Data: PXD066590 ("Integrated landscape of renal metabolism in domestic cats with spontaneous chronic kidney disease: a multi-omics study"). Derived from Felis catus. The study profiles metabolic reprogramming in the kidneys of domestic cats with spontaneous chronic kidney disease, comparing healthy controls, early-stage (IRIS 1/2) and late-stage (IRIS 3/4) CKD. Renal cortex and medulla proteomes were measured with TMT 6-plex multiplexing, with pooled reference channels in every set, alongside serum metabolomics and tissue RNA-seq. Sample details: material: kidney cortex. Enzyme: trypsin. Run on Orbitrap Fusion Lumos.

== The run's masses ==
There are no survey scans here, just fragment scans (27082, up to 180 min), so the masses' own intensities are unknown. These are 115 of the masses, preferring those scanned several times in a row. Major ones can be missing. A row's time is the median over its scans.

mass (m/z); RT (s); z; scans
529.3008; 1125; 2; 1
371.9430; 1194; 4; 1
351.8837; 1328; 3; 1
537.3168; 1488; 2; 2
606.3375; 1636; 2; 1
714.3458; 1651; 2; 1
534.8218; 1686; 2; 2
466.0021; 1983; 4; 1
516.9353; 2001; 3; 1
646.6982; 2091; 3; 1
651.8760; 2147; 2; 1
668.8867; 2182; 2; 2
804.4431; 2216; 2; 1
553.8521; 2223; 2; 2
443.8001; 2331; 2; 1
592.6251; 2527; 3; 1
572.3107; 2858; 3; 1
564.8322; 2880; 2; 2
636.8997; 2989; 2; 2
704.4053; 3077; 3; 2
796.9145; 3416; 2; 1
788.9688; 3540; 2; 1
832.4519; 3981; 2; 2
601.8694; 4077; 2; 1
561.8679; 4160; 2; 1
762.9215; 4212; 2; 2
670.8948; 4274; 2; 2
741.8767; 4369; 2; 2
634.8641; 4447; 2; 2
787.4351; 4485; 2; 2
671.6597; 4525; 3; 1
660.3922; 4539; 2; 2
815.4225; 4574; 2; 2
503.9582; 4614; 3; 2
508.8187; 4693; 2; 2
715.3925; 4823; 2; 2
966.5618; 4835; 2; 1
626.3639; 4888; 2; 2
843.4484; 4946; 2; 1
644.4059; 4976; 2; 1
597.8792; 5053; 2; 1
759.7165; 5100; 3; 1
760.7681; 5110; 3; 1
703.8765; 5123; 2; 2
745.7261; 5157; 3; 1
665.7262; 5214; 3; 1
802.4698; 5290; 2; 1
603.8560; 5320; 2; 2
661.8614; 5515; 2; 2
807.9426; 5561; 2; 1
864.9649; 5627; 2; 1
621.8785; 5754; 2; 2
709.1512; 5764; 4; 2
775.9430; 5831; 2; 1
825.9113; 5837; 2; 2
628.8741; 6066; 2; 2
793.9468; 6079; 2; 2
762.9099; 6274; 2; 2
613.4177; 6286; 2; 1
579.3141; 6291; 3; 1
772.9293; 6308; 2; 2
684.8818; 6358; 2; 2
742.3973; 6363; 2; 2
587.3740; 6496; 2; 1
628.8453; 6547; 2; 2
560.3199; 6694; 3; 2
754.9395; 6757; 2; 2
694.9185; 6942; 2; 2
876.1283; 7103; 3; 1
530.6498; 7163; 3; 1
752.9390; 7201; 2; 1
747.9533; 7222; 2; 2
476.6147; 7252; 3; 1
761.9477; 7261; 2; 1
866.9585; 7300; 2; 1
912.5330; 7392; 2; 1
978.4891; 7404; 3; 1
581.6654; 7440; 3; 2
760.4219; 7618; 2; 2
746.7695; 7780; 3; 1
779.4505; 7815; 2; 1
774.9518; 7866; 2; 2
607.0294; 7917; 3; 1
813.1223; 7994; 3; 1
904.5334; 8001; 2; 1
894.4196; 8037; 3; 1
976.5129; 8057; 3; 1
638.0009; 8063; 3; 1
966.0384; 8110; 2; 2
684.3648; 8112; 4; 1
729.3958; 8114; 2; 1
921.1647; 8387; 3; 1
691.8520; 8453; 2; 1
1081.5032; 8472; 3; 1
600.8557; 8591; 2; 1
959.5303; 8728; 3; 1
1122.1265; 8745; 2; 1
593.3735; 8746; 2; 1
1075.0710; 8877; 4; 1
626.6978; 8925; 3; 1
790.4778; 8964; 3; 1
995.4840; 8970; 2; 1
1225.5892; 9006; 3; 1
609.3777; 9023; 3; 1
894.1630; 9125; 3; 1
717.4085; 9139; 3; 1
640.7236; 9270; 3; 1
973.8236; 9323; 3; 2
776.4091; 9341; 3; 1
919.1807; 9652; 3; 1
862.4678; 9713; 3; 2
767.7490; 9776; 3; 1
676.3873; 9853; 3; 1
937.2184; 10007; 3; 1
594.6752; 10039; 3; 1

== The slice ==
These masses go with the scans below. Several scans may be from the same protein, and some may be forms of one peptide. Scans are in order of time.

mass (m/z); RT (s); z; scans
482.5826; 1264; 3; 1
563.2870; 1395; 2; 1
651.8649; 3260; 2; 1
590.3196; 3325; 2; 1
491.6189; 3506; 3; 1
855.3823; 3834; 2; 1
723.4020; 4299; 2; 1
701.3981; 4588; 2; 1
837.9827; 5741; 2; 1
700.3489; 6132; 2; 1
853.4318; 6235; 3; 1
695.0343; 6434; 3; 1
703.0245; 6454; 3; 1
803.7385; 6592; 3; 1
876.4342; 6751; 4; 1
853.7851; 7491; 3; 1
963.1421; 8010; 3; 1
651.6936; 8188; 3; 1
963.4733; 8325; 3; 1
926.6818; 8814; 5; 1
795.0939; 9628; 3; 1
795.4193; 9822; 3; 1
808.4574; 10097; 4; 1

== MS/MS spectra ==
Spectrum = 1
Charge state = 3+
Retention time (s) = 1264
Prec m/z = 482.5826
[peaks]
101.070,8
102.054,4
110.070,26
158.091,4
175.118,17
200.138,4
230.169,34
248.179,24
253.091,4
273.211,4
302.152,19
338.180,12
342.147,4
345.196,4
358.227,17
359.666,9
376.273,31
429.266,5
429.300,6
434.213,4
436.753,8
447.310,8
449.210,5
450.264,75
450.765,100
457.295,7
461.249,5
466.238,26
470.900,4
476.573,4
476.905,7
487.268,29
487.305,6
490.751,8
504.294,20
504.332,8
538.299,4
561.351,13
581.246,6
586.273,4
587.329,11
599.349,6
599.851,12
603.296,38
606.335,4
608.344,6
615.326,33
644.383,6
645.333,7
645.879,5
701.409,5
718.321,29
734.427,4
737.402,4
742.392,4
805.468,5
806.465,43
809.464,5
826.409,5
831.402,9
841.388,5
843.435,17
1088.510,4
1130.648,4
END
Explained peaks:
603.296 y4
230.169 cleaved tag
615.326 b3
487.268 b2
718.321 y5
466.238 y3
110.070 imm H
302.152 y4 2+
843.435 b5
358.227 b1
175.118 y1
338.180 y2
587.329 a3
831.402 y6
359.666 y5 2+
101.070 imm Q
490.751 b6 2+
476.905 prec-NH3 3+
449.210 y3-NH3
826.409 b5-NH3
586.273 y4-NH3
476.573 prec-H2O 3+
1088.510 y8
102.054 imm E
158.091 y1-NH3
Possible identities:
#1 [TMT6plex]-QEQIDHQYR	99%
From: a variant or close relative of Spectrin alpha, non-erythrocytic 1 (SPTAN1, A0ABI8AFX9)

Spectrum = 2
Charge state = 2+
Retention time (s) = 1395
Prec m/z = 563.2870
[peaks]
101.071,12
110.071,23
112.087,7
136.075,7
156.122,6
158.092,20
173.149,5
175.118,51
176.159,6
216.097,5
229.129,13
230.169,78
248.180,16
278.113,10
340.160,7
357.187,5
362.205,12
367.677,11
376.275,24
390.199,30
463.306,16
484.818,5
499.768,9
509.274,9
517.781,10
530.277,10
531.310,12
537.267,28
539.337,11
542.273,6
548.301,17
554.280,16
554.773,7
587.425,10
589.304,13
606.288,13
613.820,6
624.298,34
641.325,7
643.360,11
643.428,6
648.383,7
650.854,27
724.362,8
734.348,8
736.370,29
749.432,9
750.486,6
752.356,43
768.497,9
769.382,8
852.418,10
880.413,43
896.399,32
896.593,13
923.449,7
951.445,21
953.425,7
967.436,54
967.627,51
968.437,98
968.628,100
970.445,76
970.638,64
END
Explained peaks:
230.169 cleaved tag
175.118 y1
880.413 b5
752.356 b4
624.298 b3
390.199 b1
736.370 y6
537.267 b2
951.445 b6
158.092 y1-NH3
554.280 prec-H2O 2+
229.129 y2-NH3
606.288 b3-H2O
589.304 y5
362.205 a1
101.071 imm Q
852.418 a5
509.274 a2
724.362 a4
734.348 b4-H2O
554.773 prec-NH3 2+
112.087 imm R-NH3
357.187 y3-NH3
Possible identities:
#1 [TMT6plex]-C[Carbamidomethyl]FSQQAR	99%
From: gamma-butyrobetaine dioxygenase (BBOX1, A0ABI7XT10)

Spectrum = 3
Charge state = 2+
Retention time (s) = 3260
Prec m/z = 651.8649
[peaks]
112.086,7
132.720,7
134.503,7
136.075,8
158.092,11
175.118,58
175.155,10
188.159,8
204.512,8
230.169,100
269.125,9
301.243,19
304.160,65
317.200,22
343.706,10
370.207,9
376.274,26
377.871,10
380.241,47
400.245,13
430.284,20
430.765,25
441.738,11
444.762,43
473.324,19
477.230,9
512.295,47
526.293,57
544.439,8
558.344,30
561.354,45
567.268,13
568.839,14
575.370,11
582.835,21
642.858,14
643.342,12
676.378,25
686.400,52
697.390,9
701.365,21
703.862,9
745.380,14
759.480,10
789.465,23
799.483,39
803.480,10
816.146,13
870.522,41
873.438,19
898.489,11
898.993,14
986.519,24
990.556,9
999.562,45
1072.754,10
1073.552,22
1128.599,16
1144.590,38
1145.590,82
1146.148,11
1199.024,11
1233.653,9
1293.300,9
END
Explained peaks:
230.169 cleaved tag
304.160 y2
175.118 y1
686.400 b4
999.562 b7
870.522 b6
799.483 b5
558.344 b3
986.519 y8
317.200 b1
430.284 b2
873.438 y7
1128.599 b8
745.380 y6
642.858 prec-H2O 2+
643.342 prec-NH3 2+
158.092 y1-NH3
370.207 int(LQQ)
112.086 imm R-NH3
Possible identities:
#1 [TMT6plex]-SLQQLAEER	99%
From: Spectrin alpha, non-erythrocytic 1 (SPTAN1, A0ABI8AFX9)

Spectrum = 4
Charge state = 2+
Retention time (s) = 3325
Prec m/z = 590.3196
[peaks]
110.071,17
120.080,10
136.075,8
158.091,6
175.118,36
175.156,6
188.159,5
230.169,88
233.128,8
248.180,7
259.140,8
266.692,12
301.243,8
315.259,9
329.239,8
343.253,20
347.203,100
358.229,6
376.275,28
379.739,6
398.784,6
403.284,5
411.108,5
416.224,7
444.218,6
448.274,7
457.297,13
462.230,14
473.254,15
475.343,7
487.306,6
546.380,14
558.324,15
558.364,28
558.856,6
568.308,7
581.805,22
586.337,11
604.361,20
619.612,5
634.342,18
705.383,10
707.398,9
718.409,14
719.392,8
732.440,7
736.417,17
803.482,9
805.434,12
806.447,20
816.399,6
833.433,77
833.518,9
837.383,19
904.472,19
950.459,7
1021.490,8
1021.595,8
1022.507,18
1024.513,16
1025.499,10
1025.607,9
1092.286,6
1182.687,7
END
Explained peaks:
347.203 y3
230.169 cleaved tag
833.433 b5
175.118 y1
581.805 prec-NH3 2+
604.361 b3
343.253 b1
904.472 b6
837.383 y7
462.230 y4
718.409 b4
457.297 b2
805.434 a5
120.080 imm F
315.259 a1
259.140 y2-NH3
444.218 y4-H2O
158.091 y1-NH3
Possible identities:
#1 [TMT6plex]-INFNN[Deamidated]ATR	98%
From: gamma-butyrobetaine dioxygenase (BBOX1, A0ABI7XT10)

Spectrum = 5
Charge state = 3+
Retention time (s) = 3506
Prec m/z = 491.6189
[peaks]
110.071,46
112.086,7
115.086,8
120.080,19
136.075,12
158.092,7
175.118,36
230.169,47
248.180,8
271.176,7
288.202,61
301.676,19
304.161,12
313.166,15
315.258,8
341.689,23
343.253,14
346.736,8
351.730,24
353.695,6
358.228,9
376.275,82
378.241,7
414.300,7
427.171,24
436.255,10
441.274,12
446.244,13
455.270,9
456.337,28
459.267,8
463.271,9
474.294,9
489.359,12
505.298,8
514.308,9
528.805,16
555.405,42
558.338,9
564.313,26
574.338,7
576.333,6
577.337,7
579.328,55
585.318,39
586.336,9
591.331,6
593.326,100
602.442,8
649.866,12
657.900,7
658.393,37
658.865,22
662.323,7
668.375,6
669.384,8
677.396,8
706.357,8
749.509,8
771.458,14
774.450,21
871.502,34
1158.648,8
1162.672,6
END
Explained peaks:
593.326 b8 2+
288.202 y2
230.169 cleaved tag
585.318 b3-NH3
175.118 y1
871.502 y7
564.313 y4
341.689 b4-NH3 2+
774.450 y6
301.676 b3 2+
120.080 imm F
528.805 b7 2+
446.244 b2
649.866 b9 2+
436.255 y7 2+
455.270 b6 2+
514.308 y8 2+
677.396 y5
505.298 y8-H2O 2+
158.092 y1-NH3
112.086 imm R-NH3
271.176 y2-NH3
Possible identities:
#1 [TMT6plex]-SERPPIFEIR	99%
From: EGF-like domain-containing protein (LRP1, A0ABI7YCZ1)

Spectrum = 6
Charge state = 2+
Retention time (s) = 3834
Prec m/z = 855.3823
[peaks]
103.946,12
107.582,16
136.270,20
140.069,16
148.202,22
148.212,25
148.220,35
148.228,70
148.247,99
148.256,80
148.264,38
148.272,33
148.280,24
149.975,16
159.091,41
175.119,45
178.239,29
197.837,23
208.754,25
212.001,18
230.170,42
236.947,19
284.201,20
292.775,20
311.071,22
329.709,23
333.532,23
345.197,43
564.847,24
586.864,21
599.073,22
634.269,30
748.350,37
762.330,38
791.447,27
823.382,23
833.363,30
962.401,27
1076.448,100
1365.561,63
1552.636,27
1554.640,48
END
Explained peaks:
1076.448 b7
1365.561 y11
175.119 y1
345.197 b1
230.170 cleaved tag
159.091 imm W
762.330 b4
748.350 y6
833.363 b5
634.269 b3
962.401 b6
Possible identities:
#1 [TMT6plex]-DC[Carbamidomethyl]EQAENWMAAR	99%
From: Spectrin alpha, non-erythrocytic 1 (SPTAN1, A0ABI8AFX9)

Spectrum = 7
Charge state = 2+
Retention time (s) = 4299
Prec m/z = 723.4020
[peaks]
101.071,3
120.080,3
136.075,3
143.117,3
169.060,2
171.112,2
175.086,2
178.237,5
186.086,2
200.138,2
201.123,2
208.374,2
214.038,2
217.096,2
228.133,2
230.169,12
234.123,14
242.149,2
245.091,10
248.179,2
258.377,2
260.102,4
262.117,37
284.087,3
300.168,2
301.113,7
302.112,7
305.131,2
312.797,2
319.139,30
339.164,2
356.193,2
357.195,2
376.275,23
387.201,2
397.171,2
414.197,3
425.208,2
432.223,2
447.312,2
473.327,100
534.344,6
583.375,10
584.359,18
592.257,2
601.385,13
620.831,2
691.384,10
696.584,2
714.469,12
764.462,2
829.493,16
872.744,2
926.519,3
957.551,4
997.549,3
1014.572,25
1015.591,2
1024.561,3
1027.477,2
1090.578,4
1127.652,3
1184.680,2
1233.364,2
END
Explained peaks:
473.327 y2
262.117 b2
319.139 b3
1014.572 y7
376.275 y1
584.359 y3-NH3
829.493 y5
234.123 a2
601.385 y3
230.169 cleaved tag
714.469 y4
245.091 b2-NH3
583.375 y3-H2O
301.113 int(GQD)
302.112 b3-NH3
957.551 y6
120.080 imm F
414.197 int(IGQD)
1127.652 y8
101.071 imm Q
997.549 y7-NH3
143.117 int(GI-CO)
1184.680 y9
432.223 b4
171.112 int(GI)
186.086 int(GQ)
242.149 int(IQ)
228.133 int(GIG)
356.193 int(GIGQ)
Possible identities:
#1 NFGIGQDIQPK[TMT6plex]	99%
From: 60S ribosomal protein L7a (RPL7A, A0ABI7VU21)

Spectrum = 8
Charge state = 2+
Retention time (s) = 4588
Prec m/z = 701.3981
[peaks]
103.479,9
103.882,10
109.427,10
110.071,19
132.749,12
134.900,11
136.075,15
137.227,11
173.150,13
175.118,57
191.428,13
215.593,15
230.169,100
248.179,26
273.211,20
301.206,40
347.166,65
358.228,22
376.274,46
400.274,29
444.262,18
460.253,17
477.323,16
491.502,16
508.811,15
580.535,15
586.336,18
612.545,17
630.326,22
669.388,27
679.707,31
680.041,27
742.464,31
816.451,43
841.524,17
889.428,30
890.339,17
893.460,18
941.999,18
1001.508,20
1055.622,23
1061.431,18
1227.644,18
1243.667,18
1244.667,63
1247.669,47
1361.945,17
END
Explained peaks:
230.169 cleaved tag
347.166 y3
175.118 y1
301.206 b1
742.464 b6
889.428 y9
400.274 b2
1055.622 b9
273.211 a1
841.524 b7
Possible identities:
#1 [TMT6plex]-AVLSAAVVDGDR	99%
From: non-specific serine/threonine protein kinase (CDC42BPB, A0ABI7X6C2)

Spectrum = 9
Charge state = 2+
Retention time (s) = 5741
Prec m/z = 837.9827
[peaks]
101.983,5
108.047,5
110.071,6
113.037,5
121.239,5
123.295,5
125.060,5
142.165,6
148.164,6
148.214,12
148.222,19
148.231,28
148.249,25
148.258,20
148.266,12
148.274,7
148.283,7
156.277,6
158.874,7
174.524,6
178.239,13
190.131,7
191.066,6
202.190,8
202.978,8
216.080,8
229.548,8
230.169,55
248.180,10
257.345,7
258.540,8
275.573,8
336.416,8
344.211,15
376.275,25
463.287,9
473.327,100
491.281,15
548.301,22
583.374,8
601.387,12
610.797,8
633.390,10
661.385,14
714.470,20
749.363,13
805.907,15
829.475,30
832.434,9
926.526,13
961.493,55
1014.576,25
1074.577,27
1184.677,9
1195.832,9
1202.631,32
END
Relative to scan 7, the neutral mass is about 229.16 Da heavier. The peaks in common include that scan's y1, y2, y3, y4, y7 and y9. Moved by the same mass: scan 7's b2 to 491.281, b3 to 548.301, b4 to 661.385.
Explained peaks:
473.327 y2
961.493 b7
230.169 cleaved tag
1202.631 b9
829.475 prec-NH3 2+
1074.577 b8
1014.576 y7
376.275 y1
548.301 b3
714.470 y4
491.281 b2
344.211 b1
661.385 b4
601.387 y3
633.390 a4
1184.677 y9
463.287 a2
583.374 y3-H2O
Possible identities:
#1 [TMT6plex]-NFGIGQDIQPK[TMT6plex]	99%
From: 60S ribosomal protein L7a (RPL7A, A0ABI7VU21)

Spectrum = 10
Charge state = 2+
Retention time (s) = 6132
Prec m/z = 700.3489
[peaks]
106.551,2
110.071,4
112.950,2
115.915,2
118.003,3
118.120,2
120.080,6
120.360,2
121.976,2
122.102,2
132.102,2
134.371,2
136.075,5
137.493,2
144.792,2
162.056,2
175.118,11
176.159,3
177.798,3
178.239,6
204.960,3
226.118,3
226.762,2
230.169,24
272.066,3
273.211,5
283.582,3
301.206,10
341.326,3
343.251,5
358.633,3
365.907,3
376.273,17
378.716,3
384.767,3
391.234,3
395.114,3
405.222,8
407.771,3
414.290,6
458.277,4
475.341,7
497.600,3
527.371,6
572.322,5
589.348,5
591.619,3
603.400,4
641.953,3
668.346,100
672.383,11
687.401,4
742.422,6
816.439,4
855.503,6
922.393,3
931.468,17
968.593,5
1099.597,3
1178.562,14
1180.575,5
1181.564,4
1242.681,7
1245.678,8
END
Explained peaks:
668.346 prec-CH4SO 2+
230.169 cleaved tag
931.468 b6
175.118 y1
301.206 b1
405.222 y3-CH4SO
414.290 b2
527.371 b3
120.080 imm F
273.211 a1
816.439 b5
687.401 b4
Possible identities:
#1 [TMT6plex]-ALLC[Carbamidomethyl]EDM[Oxidation]FR	99%
From: fatty acid amide hydrolase (FAAH, A0ABI8A8D0)

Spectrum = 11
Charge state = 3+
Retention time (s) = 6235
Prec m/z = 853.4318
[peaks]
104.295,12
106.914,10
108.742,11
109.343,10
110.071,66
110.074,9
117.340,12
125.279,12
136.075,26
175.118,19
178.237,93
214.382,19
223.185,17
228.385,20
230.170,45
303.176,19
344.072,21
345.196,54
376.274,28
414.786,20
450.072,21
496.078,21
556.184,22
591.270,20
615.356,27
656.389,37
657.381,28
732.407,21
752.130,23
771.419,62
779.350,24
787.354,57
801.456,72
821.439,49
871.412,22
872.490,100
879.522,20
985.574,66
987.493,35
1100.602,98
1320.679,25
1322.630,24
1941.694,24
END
Explained peaks:
872.490 y8
1100.602 y10
801.456 y7
985.574 y9
110.071 imm H
771.419 b5
787.354 b12 2+
345.196 b1
230.170 cleaved tag
987.493 b7
657.381 b4
615.356 y5
136.075 imm Y
303.176 y2
175.118 y1
Possible identities:
#1 [TMT6plex]-N[Deamidated]QALNTDNYGHDLASVQALQR	90%
#2 [TMT6plex]-NQALN[Deamidated]TDNYGHDLASVQALQR	5%
From: Spectrin alpha, non-erythrocytic 1 (SPTAN1, A0ABI8AFX9)

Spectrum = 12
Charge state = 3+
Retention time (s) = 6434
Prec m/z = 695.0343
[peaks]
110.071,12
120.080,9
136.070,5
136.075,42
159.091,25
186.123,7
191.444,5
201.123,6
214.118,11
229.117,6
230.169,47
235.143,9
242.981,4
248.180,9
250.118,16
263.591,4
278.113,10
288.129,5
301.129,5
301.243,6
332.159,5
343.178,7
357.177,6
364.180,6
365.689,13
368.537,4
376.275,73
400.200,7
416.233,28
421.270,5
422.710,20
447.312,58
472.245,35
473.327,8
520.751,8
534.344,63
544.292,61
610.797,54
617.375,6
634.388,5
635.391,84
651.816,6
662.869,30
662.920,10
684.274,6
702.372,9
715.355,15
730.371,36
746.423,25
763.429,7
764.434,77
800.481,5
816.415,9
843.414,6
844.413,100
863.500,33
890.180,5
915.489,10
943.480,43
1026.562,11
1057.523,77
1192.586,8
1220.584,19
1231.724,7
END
Explained peaks:
844.413 b5
635.391 y4
1057.523 b7
764.434 y5
376.275 y1
534.344 y3
544.292 b3
447.312 y2
230.169 cleaved tag
943.480 b6
136.075 imm Y
730.371 b4
863.500 y6
416.233 b2
746.423 y5-H2O
159.091 imm W
1220.584 b8
250.118 int(NY-CO)
214.118 int(NV)
1026.562 y7
278.113 int(NY)
915.489 a6
816.415 a5
702.372 a4
1192.586 a8
186.123 int(NV-CO)
201.123 int(VE-CO)
229.117 int(VE)
617.375 y4-H2O
301.129 int(WN)
Possible identities:
#1 [TMT6plex]-ADQWNVNYVETSAK[TMT6plex]	99%
From: Small monomeric GTPase (RALA, A0ABI7XH31)

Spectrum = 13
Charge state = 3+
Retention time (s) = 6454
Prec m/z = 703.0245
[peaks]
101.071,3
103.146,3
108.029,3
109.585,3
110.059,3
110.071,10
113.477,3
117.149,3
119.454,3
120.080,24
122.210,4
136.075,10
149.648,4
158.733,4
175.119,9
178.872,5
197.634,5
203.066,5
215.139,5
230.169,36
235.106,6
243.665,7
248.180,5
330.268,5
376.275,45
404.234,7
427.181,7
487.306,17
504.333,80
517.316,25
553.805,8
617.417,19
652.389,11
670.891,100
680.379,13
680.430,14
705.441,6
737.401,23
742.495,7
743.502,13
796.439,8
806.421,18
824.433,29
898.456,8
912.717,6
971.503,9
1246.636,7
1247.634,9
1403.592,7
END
Explained peaks:
504.333 y2
376.275 y1
230.169 cleaved tag
824.433 b6
517.316 b3
120.080 imm F
737.401 b5
617.417 y3
806.421 b6-H2O
487.306 y2-NH3
680.379 b4
652.389 a4
136.075 imm Y
971.503 b7
796.439 a6
404.234 b2
235.106 int(SF)
203.066 int(SD)
101.071 imm Q
Possible identities:
#1 [TMT6plex]-SSIYGSFSDDDSIQK[TMT6plex]	99%
From: Torsin-1A-interacting protein 1 (TOR1AIP1, A0ABI7WCU7)

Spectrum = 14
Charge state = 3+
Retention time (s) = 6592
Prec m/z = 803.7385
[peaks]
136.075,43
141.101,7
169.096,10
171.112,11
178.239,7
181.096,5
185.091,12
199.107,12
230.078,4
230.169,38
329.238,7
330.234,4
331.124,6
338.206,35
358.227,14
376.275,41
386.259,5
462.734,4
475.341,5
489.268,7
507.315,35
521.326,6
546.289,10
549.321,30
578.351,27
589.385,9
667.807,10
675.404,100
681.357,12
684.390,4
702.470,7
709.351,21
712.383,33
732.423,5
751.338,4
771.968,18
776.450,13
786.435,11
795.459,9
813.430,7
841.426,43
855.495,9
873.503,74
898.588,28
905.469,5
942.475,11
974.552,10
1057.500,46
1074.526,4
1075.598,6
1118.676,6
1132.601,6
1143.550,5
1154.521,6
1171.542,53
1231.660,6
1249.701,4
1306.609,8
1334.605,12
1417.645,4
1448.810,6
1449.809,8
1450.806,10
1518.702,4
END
Explained peaks:
675.404 y4
873.503 y6
1171.542 b8
1057.500 b7
841.426 b5
136.075 imm Y
376.275 y1
230.169 cleaved tag
507.315 y2
338.206 y4 2+
712.383 b4
549.321 b3
578.351 y3
776.450 y5
1334.605 b9
199.107 int(TP)
171.112 int(TP-CO)
942.475 b6
974.552 y7
169.096 int(PA)
855.495 y6-H2O
1306.609 a9
329.238 b1
813.430 a5
141.101 int(PA-CO)
1075.598 y8
331.124 int(TDN)
521.326 a3
1154.521 b8-NH3
386.259 b2
181.096 int(TP-H2O)
1143.550 a8
684.390 a4
1518.702 b11-H2O
1417.645 b10-H2O
230.078 int(DN)
Possible identities:
#1 [TMT6plex]-VGYYETDNYTTPTPAMK[TMT6plex]	99%
From: fatty acid amide hydrolase (FAAH, A0ABI8A8D0)
Likely co-fragmented peptide: [TMT6plex]-QMGYPVLNVK[TMT6plex] [z=2] - y2 475.341, b2 489.268, b3 546.289, y3 589.385, y4 702.470, b4 709.351, y6 898.588, b6 905.469, y8 1118.676, b8 1132.601, b9 1231.660

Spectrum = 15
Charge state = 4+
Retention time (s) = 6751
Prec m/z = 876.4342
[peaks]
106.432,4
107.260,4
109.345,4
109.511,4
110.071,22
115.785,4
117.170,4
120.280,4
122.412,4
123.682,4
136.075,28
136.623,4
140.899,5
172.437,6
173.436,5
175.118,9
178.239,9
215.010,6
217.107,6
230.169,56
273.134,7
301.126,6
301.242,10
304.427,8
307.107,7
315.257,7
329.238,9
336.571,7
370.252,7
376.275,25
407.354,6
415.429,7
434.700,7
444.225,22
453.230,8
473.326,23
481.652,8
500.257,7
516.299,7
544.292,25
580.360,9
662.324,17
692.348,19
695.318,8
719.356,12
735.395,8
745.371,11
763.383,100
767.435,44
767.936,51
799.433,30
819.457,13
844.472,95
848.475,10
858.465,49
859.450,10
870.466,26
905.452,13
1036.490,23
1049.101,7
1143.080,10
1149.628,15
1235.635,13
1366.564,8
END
Explained peaks: no assignments
Possible identities: unassigned

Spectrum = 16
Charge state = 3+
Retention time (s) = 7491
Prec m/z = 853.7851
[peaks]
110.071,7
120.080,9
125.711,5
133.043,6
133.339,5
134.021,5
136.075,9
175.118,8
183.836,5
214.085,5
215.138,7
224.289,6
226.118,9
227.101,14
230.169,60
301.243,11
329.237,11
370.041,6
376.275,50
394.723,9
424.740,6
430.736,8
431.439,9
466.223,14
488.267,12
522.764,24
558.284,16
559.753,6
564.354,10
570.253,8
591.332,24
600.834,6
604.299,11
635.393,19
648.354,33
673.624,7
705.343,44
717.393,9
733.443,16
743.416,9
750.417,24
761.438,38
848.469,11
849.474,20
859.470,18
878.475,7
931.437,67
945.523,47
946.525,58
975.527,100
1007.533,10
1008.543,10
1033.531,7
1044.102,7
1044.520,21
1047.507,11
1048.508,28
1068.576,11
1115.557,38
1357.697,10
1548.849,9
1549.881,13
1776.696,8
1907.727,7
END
Explained peaks:
975.527 y7
931.437 b7
230.169 cleaved tag
376.275 y1
705.343 b5
1115.557 b9
750.417 y5
1044.520 b8
635.393 y4
488.267 y7 2+
604.299 b4
564.354 y3
430.736 y6-H2O 2+
878.475 y6
Possible identities:
#1 [TMT6plex]-MGGETPELALEQVPQDASTK[TMT6plex]	99%
From: Trans-1,2-dihydrobenzene-1,2-diol dehydrogenase (BAX, A0ABI7Y9R1)

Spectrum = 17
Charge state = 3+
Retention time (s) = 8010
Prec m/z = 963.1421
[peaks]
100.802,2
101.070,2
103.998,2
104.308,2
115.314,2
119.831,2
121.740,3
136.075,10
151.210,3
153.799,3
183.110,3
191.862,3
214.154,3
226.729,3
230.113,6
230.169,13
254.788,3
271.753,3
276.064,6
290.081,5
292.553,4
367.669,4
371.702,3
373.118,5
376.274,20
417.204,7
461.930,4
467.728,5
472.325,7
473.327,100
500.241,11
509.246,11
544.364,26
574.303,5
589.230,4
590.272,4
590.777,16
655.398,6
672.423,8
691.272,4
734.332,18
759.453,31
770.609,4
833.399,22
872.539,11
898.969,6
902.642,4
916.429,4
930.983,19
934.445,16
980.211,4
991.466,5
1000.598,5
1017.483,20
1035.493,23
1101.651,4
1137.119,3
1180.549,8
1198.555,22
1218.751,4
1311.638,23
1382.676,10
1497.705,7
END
Explained peaks:
473.327 y2
759.453 y5
544.364 y3
1311.638 b9
1035.493 b7
1198.555 b8
833.399 b5
376.274 y1
1017.483 b7-H2O
734.332 b4
934.445 b6
230.169 cleaved tag
872.539 y6
1382.676 b10
136.075 imm Y
1180.549 b8-H2O
672.423 y4
1497.705 b11
655.398 y4-NH3
276.064 int(DC[Carbamidomethyl])
230.113 int(TQ)
574.303 b3
1000.598 y7
290.081 int(C[Carbamidomethyl]E)
1101.651 y8
916.429 b6-H2O
101.070 imm Q
Possible identities:
#1 [TMT6plex]-ETNC[Carbamidomethyl]VTTYLADC[Carbamidomethyl]ETQLSQAPK[TMT6plex]	99%
From: fatty acid amide hydrolase (FAAH, A0ABI8A8D0)

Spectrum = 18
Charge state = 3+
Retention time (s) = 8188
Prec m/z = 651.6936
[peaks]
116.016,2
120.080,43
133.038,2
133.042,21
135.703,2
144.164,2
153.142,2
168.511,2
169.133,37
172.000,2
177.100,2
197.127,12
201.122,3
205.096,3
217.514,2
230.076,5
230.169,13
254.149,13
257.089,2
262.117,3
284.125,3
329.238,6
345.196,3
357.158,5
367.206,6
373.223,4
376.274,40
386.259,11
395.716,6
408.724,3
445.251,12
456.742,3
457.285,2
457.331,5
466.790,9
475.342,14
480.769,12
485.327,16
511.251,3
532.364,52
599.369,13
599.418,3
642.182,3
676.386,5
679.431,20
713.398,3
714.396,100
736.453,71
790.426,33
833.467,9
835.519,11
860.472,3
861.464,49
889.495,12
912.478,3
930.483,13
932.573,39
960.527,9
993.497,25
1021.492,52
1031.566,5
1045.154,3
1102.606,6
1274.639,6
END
Explained peaks:
714.396 b5
736.453 y5
532.364 y3
1021.492 b7
861.464 b6
120.080 imm F
376.274 y1
932.573 y7
169.133 int(PV-CO)
993.497 a7
133.042 imm C(cam)
679.431 y4
485.327 b3
475.342 y2
599.369 b4
254.149 int(PVG)
230.169 cleaved tag
197.127 int(PV)
835.519 y6
386.259 b2
833.467 a6
466.790 y7 2+
329.238 b1
1274.639 b10
230.076 int(ND)
457.331 a3
357.158 int(C[Carbamidomethyl]PV)
205.096 int(GF)
262.117 int(GFG)
177.100 int(GF-CO)
Possible identities:
#1 [TMT6plex]-VGVNDFC[Carbamidomethyl]PVGFGVK[TMT6plex]	99%
From: Biglycan (ATP2B3, A0ABI7VSF1)

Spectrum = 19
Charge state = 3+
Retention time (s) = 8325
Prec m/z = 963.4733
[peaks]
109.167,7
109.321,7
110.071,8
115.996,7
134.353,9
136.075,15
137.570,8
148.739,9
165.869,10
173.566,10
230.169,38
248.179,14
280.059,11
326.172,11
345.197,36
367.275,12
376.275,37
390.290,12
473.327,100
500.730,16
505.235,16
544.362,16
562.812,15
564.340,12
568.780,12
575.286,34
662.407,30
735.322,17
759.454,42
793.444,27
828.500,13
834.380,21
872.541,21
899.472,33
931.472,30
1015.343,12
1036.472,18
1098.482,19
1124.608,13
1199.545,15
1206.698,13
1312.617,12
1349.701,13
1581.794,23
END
Compared with scan 17, the neutral mass is about 0.99 Da heavier. Shared peaks include scan 17's y1, y2, y3, y5 and y6. Shifted by that mass: that scan's b3 to 575.286, b4 to 735.322, b5 to 834.380, b7 to 1036.472, b8 to 1199.545.
Explained peaks:
473.327 y2
759.454 y5
230.169 cleaved tag
376.275 y1
575.286 b3
872.541 y6
834.380 b5
1036.472 b7
735.322 b4
544.362 y3
1199.545 b8
136.075 imm Y
1312.617 b9
Possible identities:
#1 [TMT6plex]-ETN[Deamidated]C[Carbamidomethyl]VTTYLADC[Carbamidomethyl]ETQLSQAPK[TMT6plex]	95%
From: fatty acid amide hydrolase (FAAH, A0ABI8A8D0)

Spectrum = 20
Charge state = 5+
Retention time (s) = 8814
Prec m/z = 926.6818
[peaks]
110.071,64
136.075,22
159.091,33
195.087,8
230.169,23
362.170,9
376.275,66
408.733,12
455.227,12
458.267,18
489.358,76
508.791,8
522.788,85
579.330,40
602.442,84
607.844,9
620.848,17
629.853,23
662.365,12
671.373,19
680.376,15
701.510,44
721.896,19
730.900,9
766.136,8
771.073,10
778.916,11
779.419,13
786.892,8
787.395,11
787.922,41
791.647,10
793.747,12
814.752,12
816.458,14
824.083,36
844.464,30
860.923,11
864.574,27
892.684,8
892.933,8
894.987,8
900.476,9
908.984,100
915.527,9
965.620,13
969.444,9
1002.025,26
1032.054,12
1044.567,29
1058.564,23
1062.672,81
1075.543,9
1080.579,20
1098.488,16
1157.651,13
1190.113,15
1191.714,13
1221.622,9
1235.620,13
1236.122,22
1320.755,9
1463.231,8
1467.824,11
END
Explained peaks:
908.984 b14 2+
522.788 b7 2+
602.442 y3
1062.672 y7
489.358 y2
376.275 y1
110.071 imm H
701.510 y4
787.922 b12 2+
579.330 b8 2+
824.083 b19 3+
159.091 imm W
844.464 b13 2+
1044.567 b7
864.574 y5
1002.025 b15 2+
629.853 b9 2+
1058.564 b16 2+
230.169 cleaved tag
1236.122 b19 2+ M+1
136.075 imm Y
1080.579 y16 2+
671.373 b10-H2O 2+
721.896 b11-H2O 2+
458.267 b6 2+
620.848 b9-H2O 2+
680.376 b10 2+
816.458 b5
1157.651 b8
965.620 y6
779.419 b12-H2O 2+ M+1
1235.620 b19 2+
1191.714 y8
408.733 b5 2+
455.227 int(PPPY)
1032.054 y15 2+
1467.824 y10
778.916 b12-H2O 2+
362.170 int(PTY)
1320.755 y9
900.476 b14-NH3 2+
730.900 b11 2+
915.527 b6
195.087 int(HG)
1463.231 y22-NH3 2+
Possible identities:
#1 [TMT6plex]-REVAMVELTTTNLEWLHGC[Carbamidomethyl]PPPYHTFEEPTYVLLK[TMT6plex]	99%
From: Cytochrome c oxidase subunit 1 (MT-CO1, P48888)

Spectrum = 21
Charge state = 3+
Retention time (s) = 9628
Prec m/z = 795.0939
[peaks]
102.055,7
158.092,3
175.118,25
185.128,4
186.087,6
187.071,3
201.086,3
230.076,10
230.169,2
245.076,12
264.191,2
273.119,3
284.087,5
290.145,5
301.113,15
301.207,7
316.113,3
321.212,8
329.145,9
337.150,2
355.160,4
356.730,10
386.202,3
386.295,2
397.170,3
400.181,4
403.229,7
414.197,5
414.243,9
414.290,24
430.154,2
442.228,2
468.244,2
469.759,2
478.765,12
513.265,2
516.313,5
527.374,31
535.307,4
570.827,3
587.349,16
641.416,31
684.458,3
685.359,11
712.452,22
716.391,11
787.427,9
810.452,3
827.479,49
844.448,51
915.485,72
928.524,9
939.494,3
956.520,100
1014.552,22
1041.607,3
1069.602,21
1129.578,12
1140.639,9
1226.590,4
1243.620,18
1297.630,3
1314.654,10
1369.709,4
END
Explained peaks:
956.520 b7
915.485 y9
844.448 y8
827.479 b6
641.416 b4
527.374 b3
175.118 y1
414.290 b2
1014.552 y10
712.452 b5
1069.602 b8
1243.620 y12
587.349 y5
301.113 int(NAD)
245.076 int(DE)
1129.578 y11
716.391 y6
1314.654 y13
230.076 int(ND)
1140.639 b9
928.524 a7
787.427 y7
329.145 int(NDV)
403.229 y3
102.055 imm E
301.207 b1
186.087 int(NA)
290.145 y2
414.197 int(INAD)
516.313 y4
185.128 int(LA)
400.181 int(ANDV)
1369.709 b11
1226.590 y12-NH3
810.452 b6-NH3
273.119 y2-NH3
187.071 int(AD)
316.113 int(ADE)
1041.607 a8
1297.630 y13-NH3
684.458 a5
939.494 b7-NH3
386.202 y3-NH3
201.086 int(AE)
158.092 y1-NH3
230.169 cleaved tag
386.295 a2
430.154 int(NADE)
Possible identities:
#1 [TMT6plex]-ALINADELANDVAGAEALLDR	99%
From: Spectrin alpha, non-erythrocytic 1 (SPTAN1, A0ABI8AFX9)

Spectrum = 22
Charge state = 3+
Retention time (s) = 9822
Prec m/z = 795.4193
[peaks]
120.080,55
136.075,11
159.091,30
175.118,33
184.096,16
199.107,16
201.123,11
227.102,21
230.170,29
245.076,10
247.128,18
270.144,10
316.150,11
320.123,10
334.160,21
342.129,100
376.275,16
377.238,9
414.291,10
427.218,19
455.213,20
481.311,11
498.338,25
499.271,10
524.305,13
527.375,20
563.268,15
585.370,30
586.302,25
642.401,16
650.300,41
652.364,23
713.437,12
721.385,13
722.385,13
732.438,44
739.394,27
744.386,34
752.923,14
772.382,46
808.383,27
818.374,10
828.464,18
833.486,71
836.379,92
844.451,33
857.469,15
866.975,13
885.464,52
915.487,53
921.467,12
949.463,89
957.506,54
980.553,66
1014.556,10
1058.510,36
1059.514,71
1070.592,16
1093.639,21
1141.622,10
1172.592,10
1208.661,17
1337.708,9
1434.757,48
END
Compared with scan 21, the neutral mass is about 0.98 Da heavier. The peaks in common include scan 21's b2, b3, y1, y8, y9 and y10. Moved by the same mass: scan 21's b4 to 642.401, b5 to 713.437, b6 to 828.464, b7 to 957.506, b8 to 1070.592.
Explained peaks:
957.506 b7
915.487 y9
844.451 y8
175.118 y1
230.170 cleaved tag
527.375 b3
828.464 b6
1070.592 b8
642.401 b4
713.437 b5
1141.622 b9
1014.556 y10
414.291 b2
499.271 y10-NH3 2+
Possible identities:
#1 [TMT6plex]-ALIN[Deamidated]ADELANDVAGAEALLDR	99%
From: Spectrin alpha, non-erythrocytic 1 (SPTAN1, A0ABI8AFX9)
Likely co-fragmented peptide: [TMT6plex]-M[Oxidation]GESWIPEDLFTFSPILR [z=3] - y4 498.338, b3 563.268, y5 585.370, b4 650.300, y6 732.438, y7 833.486, b5 836.379, b6 949.463, y8 980.553, y9 1093.639, y10 1208.661, y11 1337.708, y12 1434.757

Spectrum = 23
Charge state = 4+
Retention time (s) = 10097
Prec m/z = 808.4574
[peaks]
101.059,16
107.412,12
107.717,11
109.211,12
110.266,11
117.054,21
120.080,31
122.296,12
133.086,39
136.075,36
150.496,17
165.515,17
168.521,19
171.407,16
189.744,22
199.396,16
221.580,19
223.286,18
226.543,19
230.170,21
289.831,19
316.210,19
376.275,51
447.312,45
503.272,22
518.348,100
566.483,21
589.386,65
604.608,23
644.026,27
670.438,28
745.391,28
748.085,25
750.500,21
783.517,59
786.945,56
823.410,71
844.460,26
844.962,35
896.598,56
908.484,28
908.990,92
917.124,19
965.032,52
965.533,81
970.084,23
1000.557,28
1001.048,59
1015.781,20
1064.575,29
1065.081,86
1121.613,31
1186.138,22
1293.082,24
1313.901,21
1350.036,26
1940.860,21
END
Explained peaks:
518.348 y3
908.990 b12 2+ M+1
1065.081 b15 2+ M+1
965.533 b13 2+ M+1
589.386 y4
786.945 b10 2+
965.032 b13 2+
376.275 y1
447.312 y2
844.962 b11 2+ M+1
1064.575 b15 2+
1000.557 b14 2+
908.484 b12 2+
745.391 b5
844.460 b11 2+
230.170 cleaved tag
Possible identities:
#1 [TMT6plex]-SLEADLEDLK[TMT6plex]DQIAQLEASLAAAK[TMT6plex] picked at isotope +1	40%
#2 [TMT6plex]-SLEADLEDLK[TMT6plex]DQIAQ[Deamidated]LEASLAAAK[TMT6plex]	30%
#3 [TMT6plex]-SLEADLEDLK[TMT6plex]DQ[Deamidated]IAQLEASLAAAK[TMT6plex]	15%
From: Lamin B1 (LMNB1, A0ABI7YM16)

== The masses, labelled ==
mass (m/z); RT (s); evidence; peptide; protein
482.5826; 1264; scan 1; [TMT6plex]-QEQIDHQYR; a variant or close relative of SPTAN1
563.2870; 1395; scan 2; [TMT6plex]-C[Carbamidomethyl]FSQQAR; BBOX1
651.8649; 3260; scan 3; [TMT6plex]-SLQQLAEER; SPTAN1
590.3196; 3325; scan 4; [TMT6plex]-INFNN[Deamidated]ATR; BBOX1
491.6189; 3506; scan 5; [TMT6plex]-SERPPIFEIR; LRP1
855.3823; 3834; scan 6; [TMT6plex]-DC[Carbamidomethyl]EQAENWMAAR; SPTAN1
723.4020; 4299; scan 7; NFGIGQDIQPK[TMT6plex]; RPL7A
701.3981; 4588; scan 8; [TMT6plex]-AVLSAAVVDGDR; CDC42BPB
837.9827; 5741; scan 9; [TMT6plex]-NFGIGQDIQPK[TMT6plex]; RPL7A
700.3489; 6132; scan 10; [TMT6plex]-ALLC[Carbamidomethyl]EDM[Oxidation]FR; FAAH
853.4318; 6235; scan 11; [TMT6plex]-N[Deamidated]QALNTDNYGHDLASVQALQR (site uncertain); SPTAN1
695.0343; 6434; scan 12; [TMT6plex]-ADQWNVNYVETSAK[TMT6plex]; RALA
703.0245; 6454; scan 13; [TMT6plex]-SSIYGSFSDDDSIQK[TMT6plex]; TOR1AIP1
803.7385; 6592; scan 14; [TMT6plex]-VGYYETDNYTTPTPAMK[TMT6plex]; FAAH
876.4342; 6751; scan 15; unknown; -
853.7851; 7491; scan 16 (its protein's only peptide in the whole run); [TMT6plex]-MGGETPELALEQVPQDASTK[TMT6plex]; BAX (rests on one peptide)
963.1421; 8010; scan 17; [TMT6plex]-ETNC[Carbamidomethyl]VTTYLADC[Carbamidomethyl]ETQLSQAPK[TMT6plex]; FAAH
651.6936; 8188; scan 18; [TMT6plex]-VGVNDFC[Carbamidomethyl]PVGFGVK[TMT6plex]; ATP2B3
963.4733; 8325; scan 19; [TMT6plex]-ETN[Deamidated]C[Carbamidomethyl]VTTYLADC[Carbamidomethyl]ETQLSQAPK[TMT6plex]; FAAH
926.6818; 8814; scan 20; [TMT6plex]-REVAMVELTTTNLEWLHGC[Carbamidomethyl]PPPYHTFEEPTYVLLK[TMT6plex]; MT-CO1
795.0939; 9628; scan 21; [TMT6plex]-ALINADELANDVAGAEALLDR; SPTAN1
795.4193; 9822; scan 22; [TMT6plex]-ALIN[Deamidated]ADELANDVAGAEALLDR; SPTAN1
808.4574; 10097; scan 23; [TMT6plex]-SLEADLEDLK[TMT6plex]DQIAQLEASLAAAK[TMT6plex] picked at isotope +1 (modification uncertain); LMNB1

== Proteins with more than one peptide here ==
- Scans 1, 3, 6, 11, 21 and 22: 5 peptides of Spectrin alpha, non-erythrocytic 1 (SPTAN1, A0ABI8AFX9) or of its close relatives.
- Scans 2 and 4: 2 peptides of gamma-butyrobetaine dioxygenase (BBOX1, A0ABI7XT10). These scans cover residues 95-101 and 289-296 of its 387 residues.
- Scans 10, 14, 17 and 19: 3 peptides of fatty acid amide hydrolase (FAAH, A0ABI8A8D0). These scans cover residues 195-215, 381-389 and 412-428 of its 664 residues.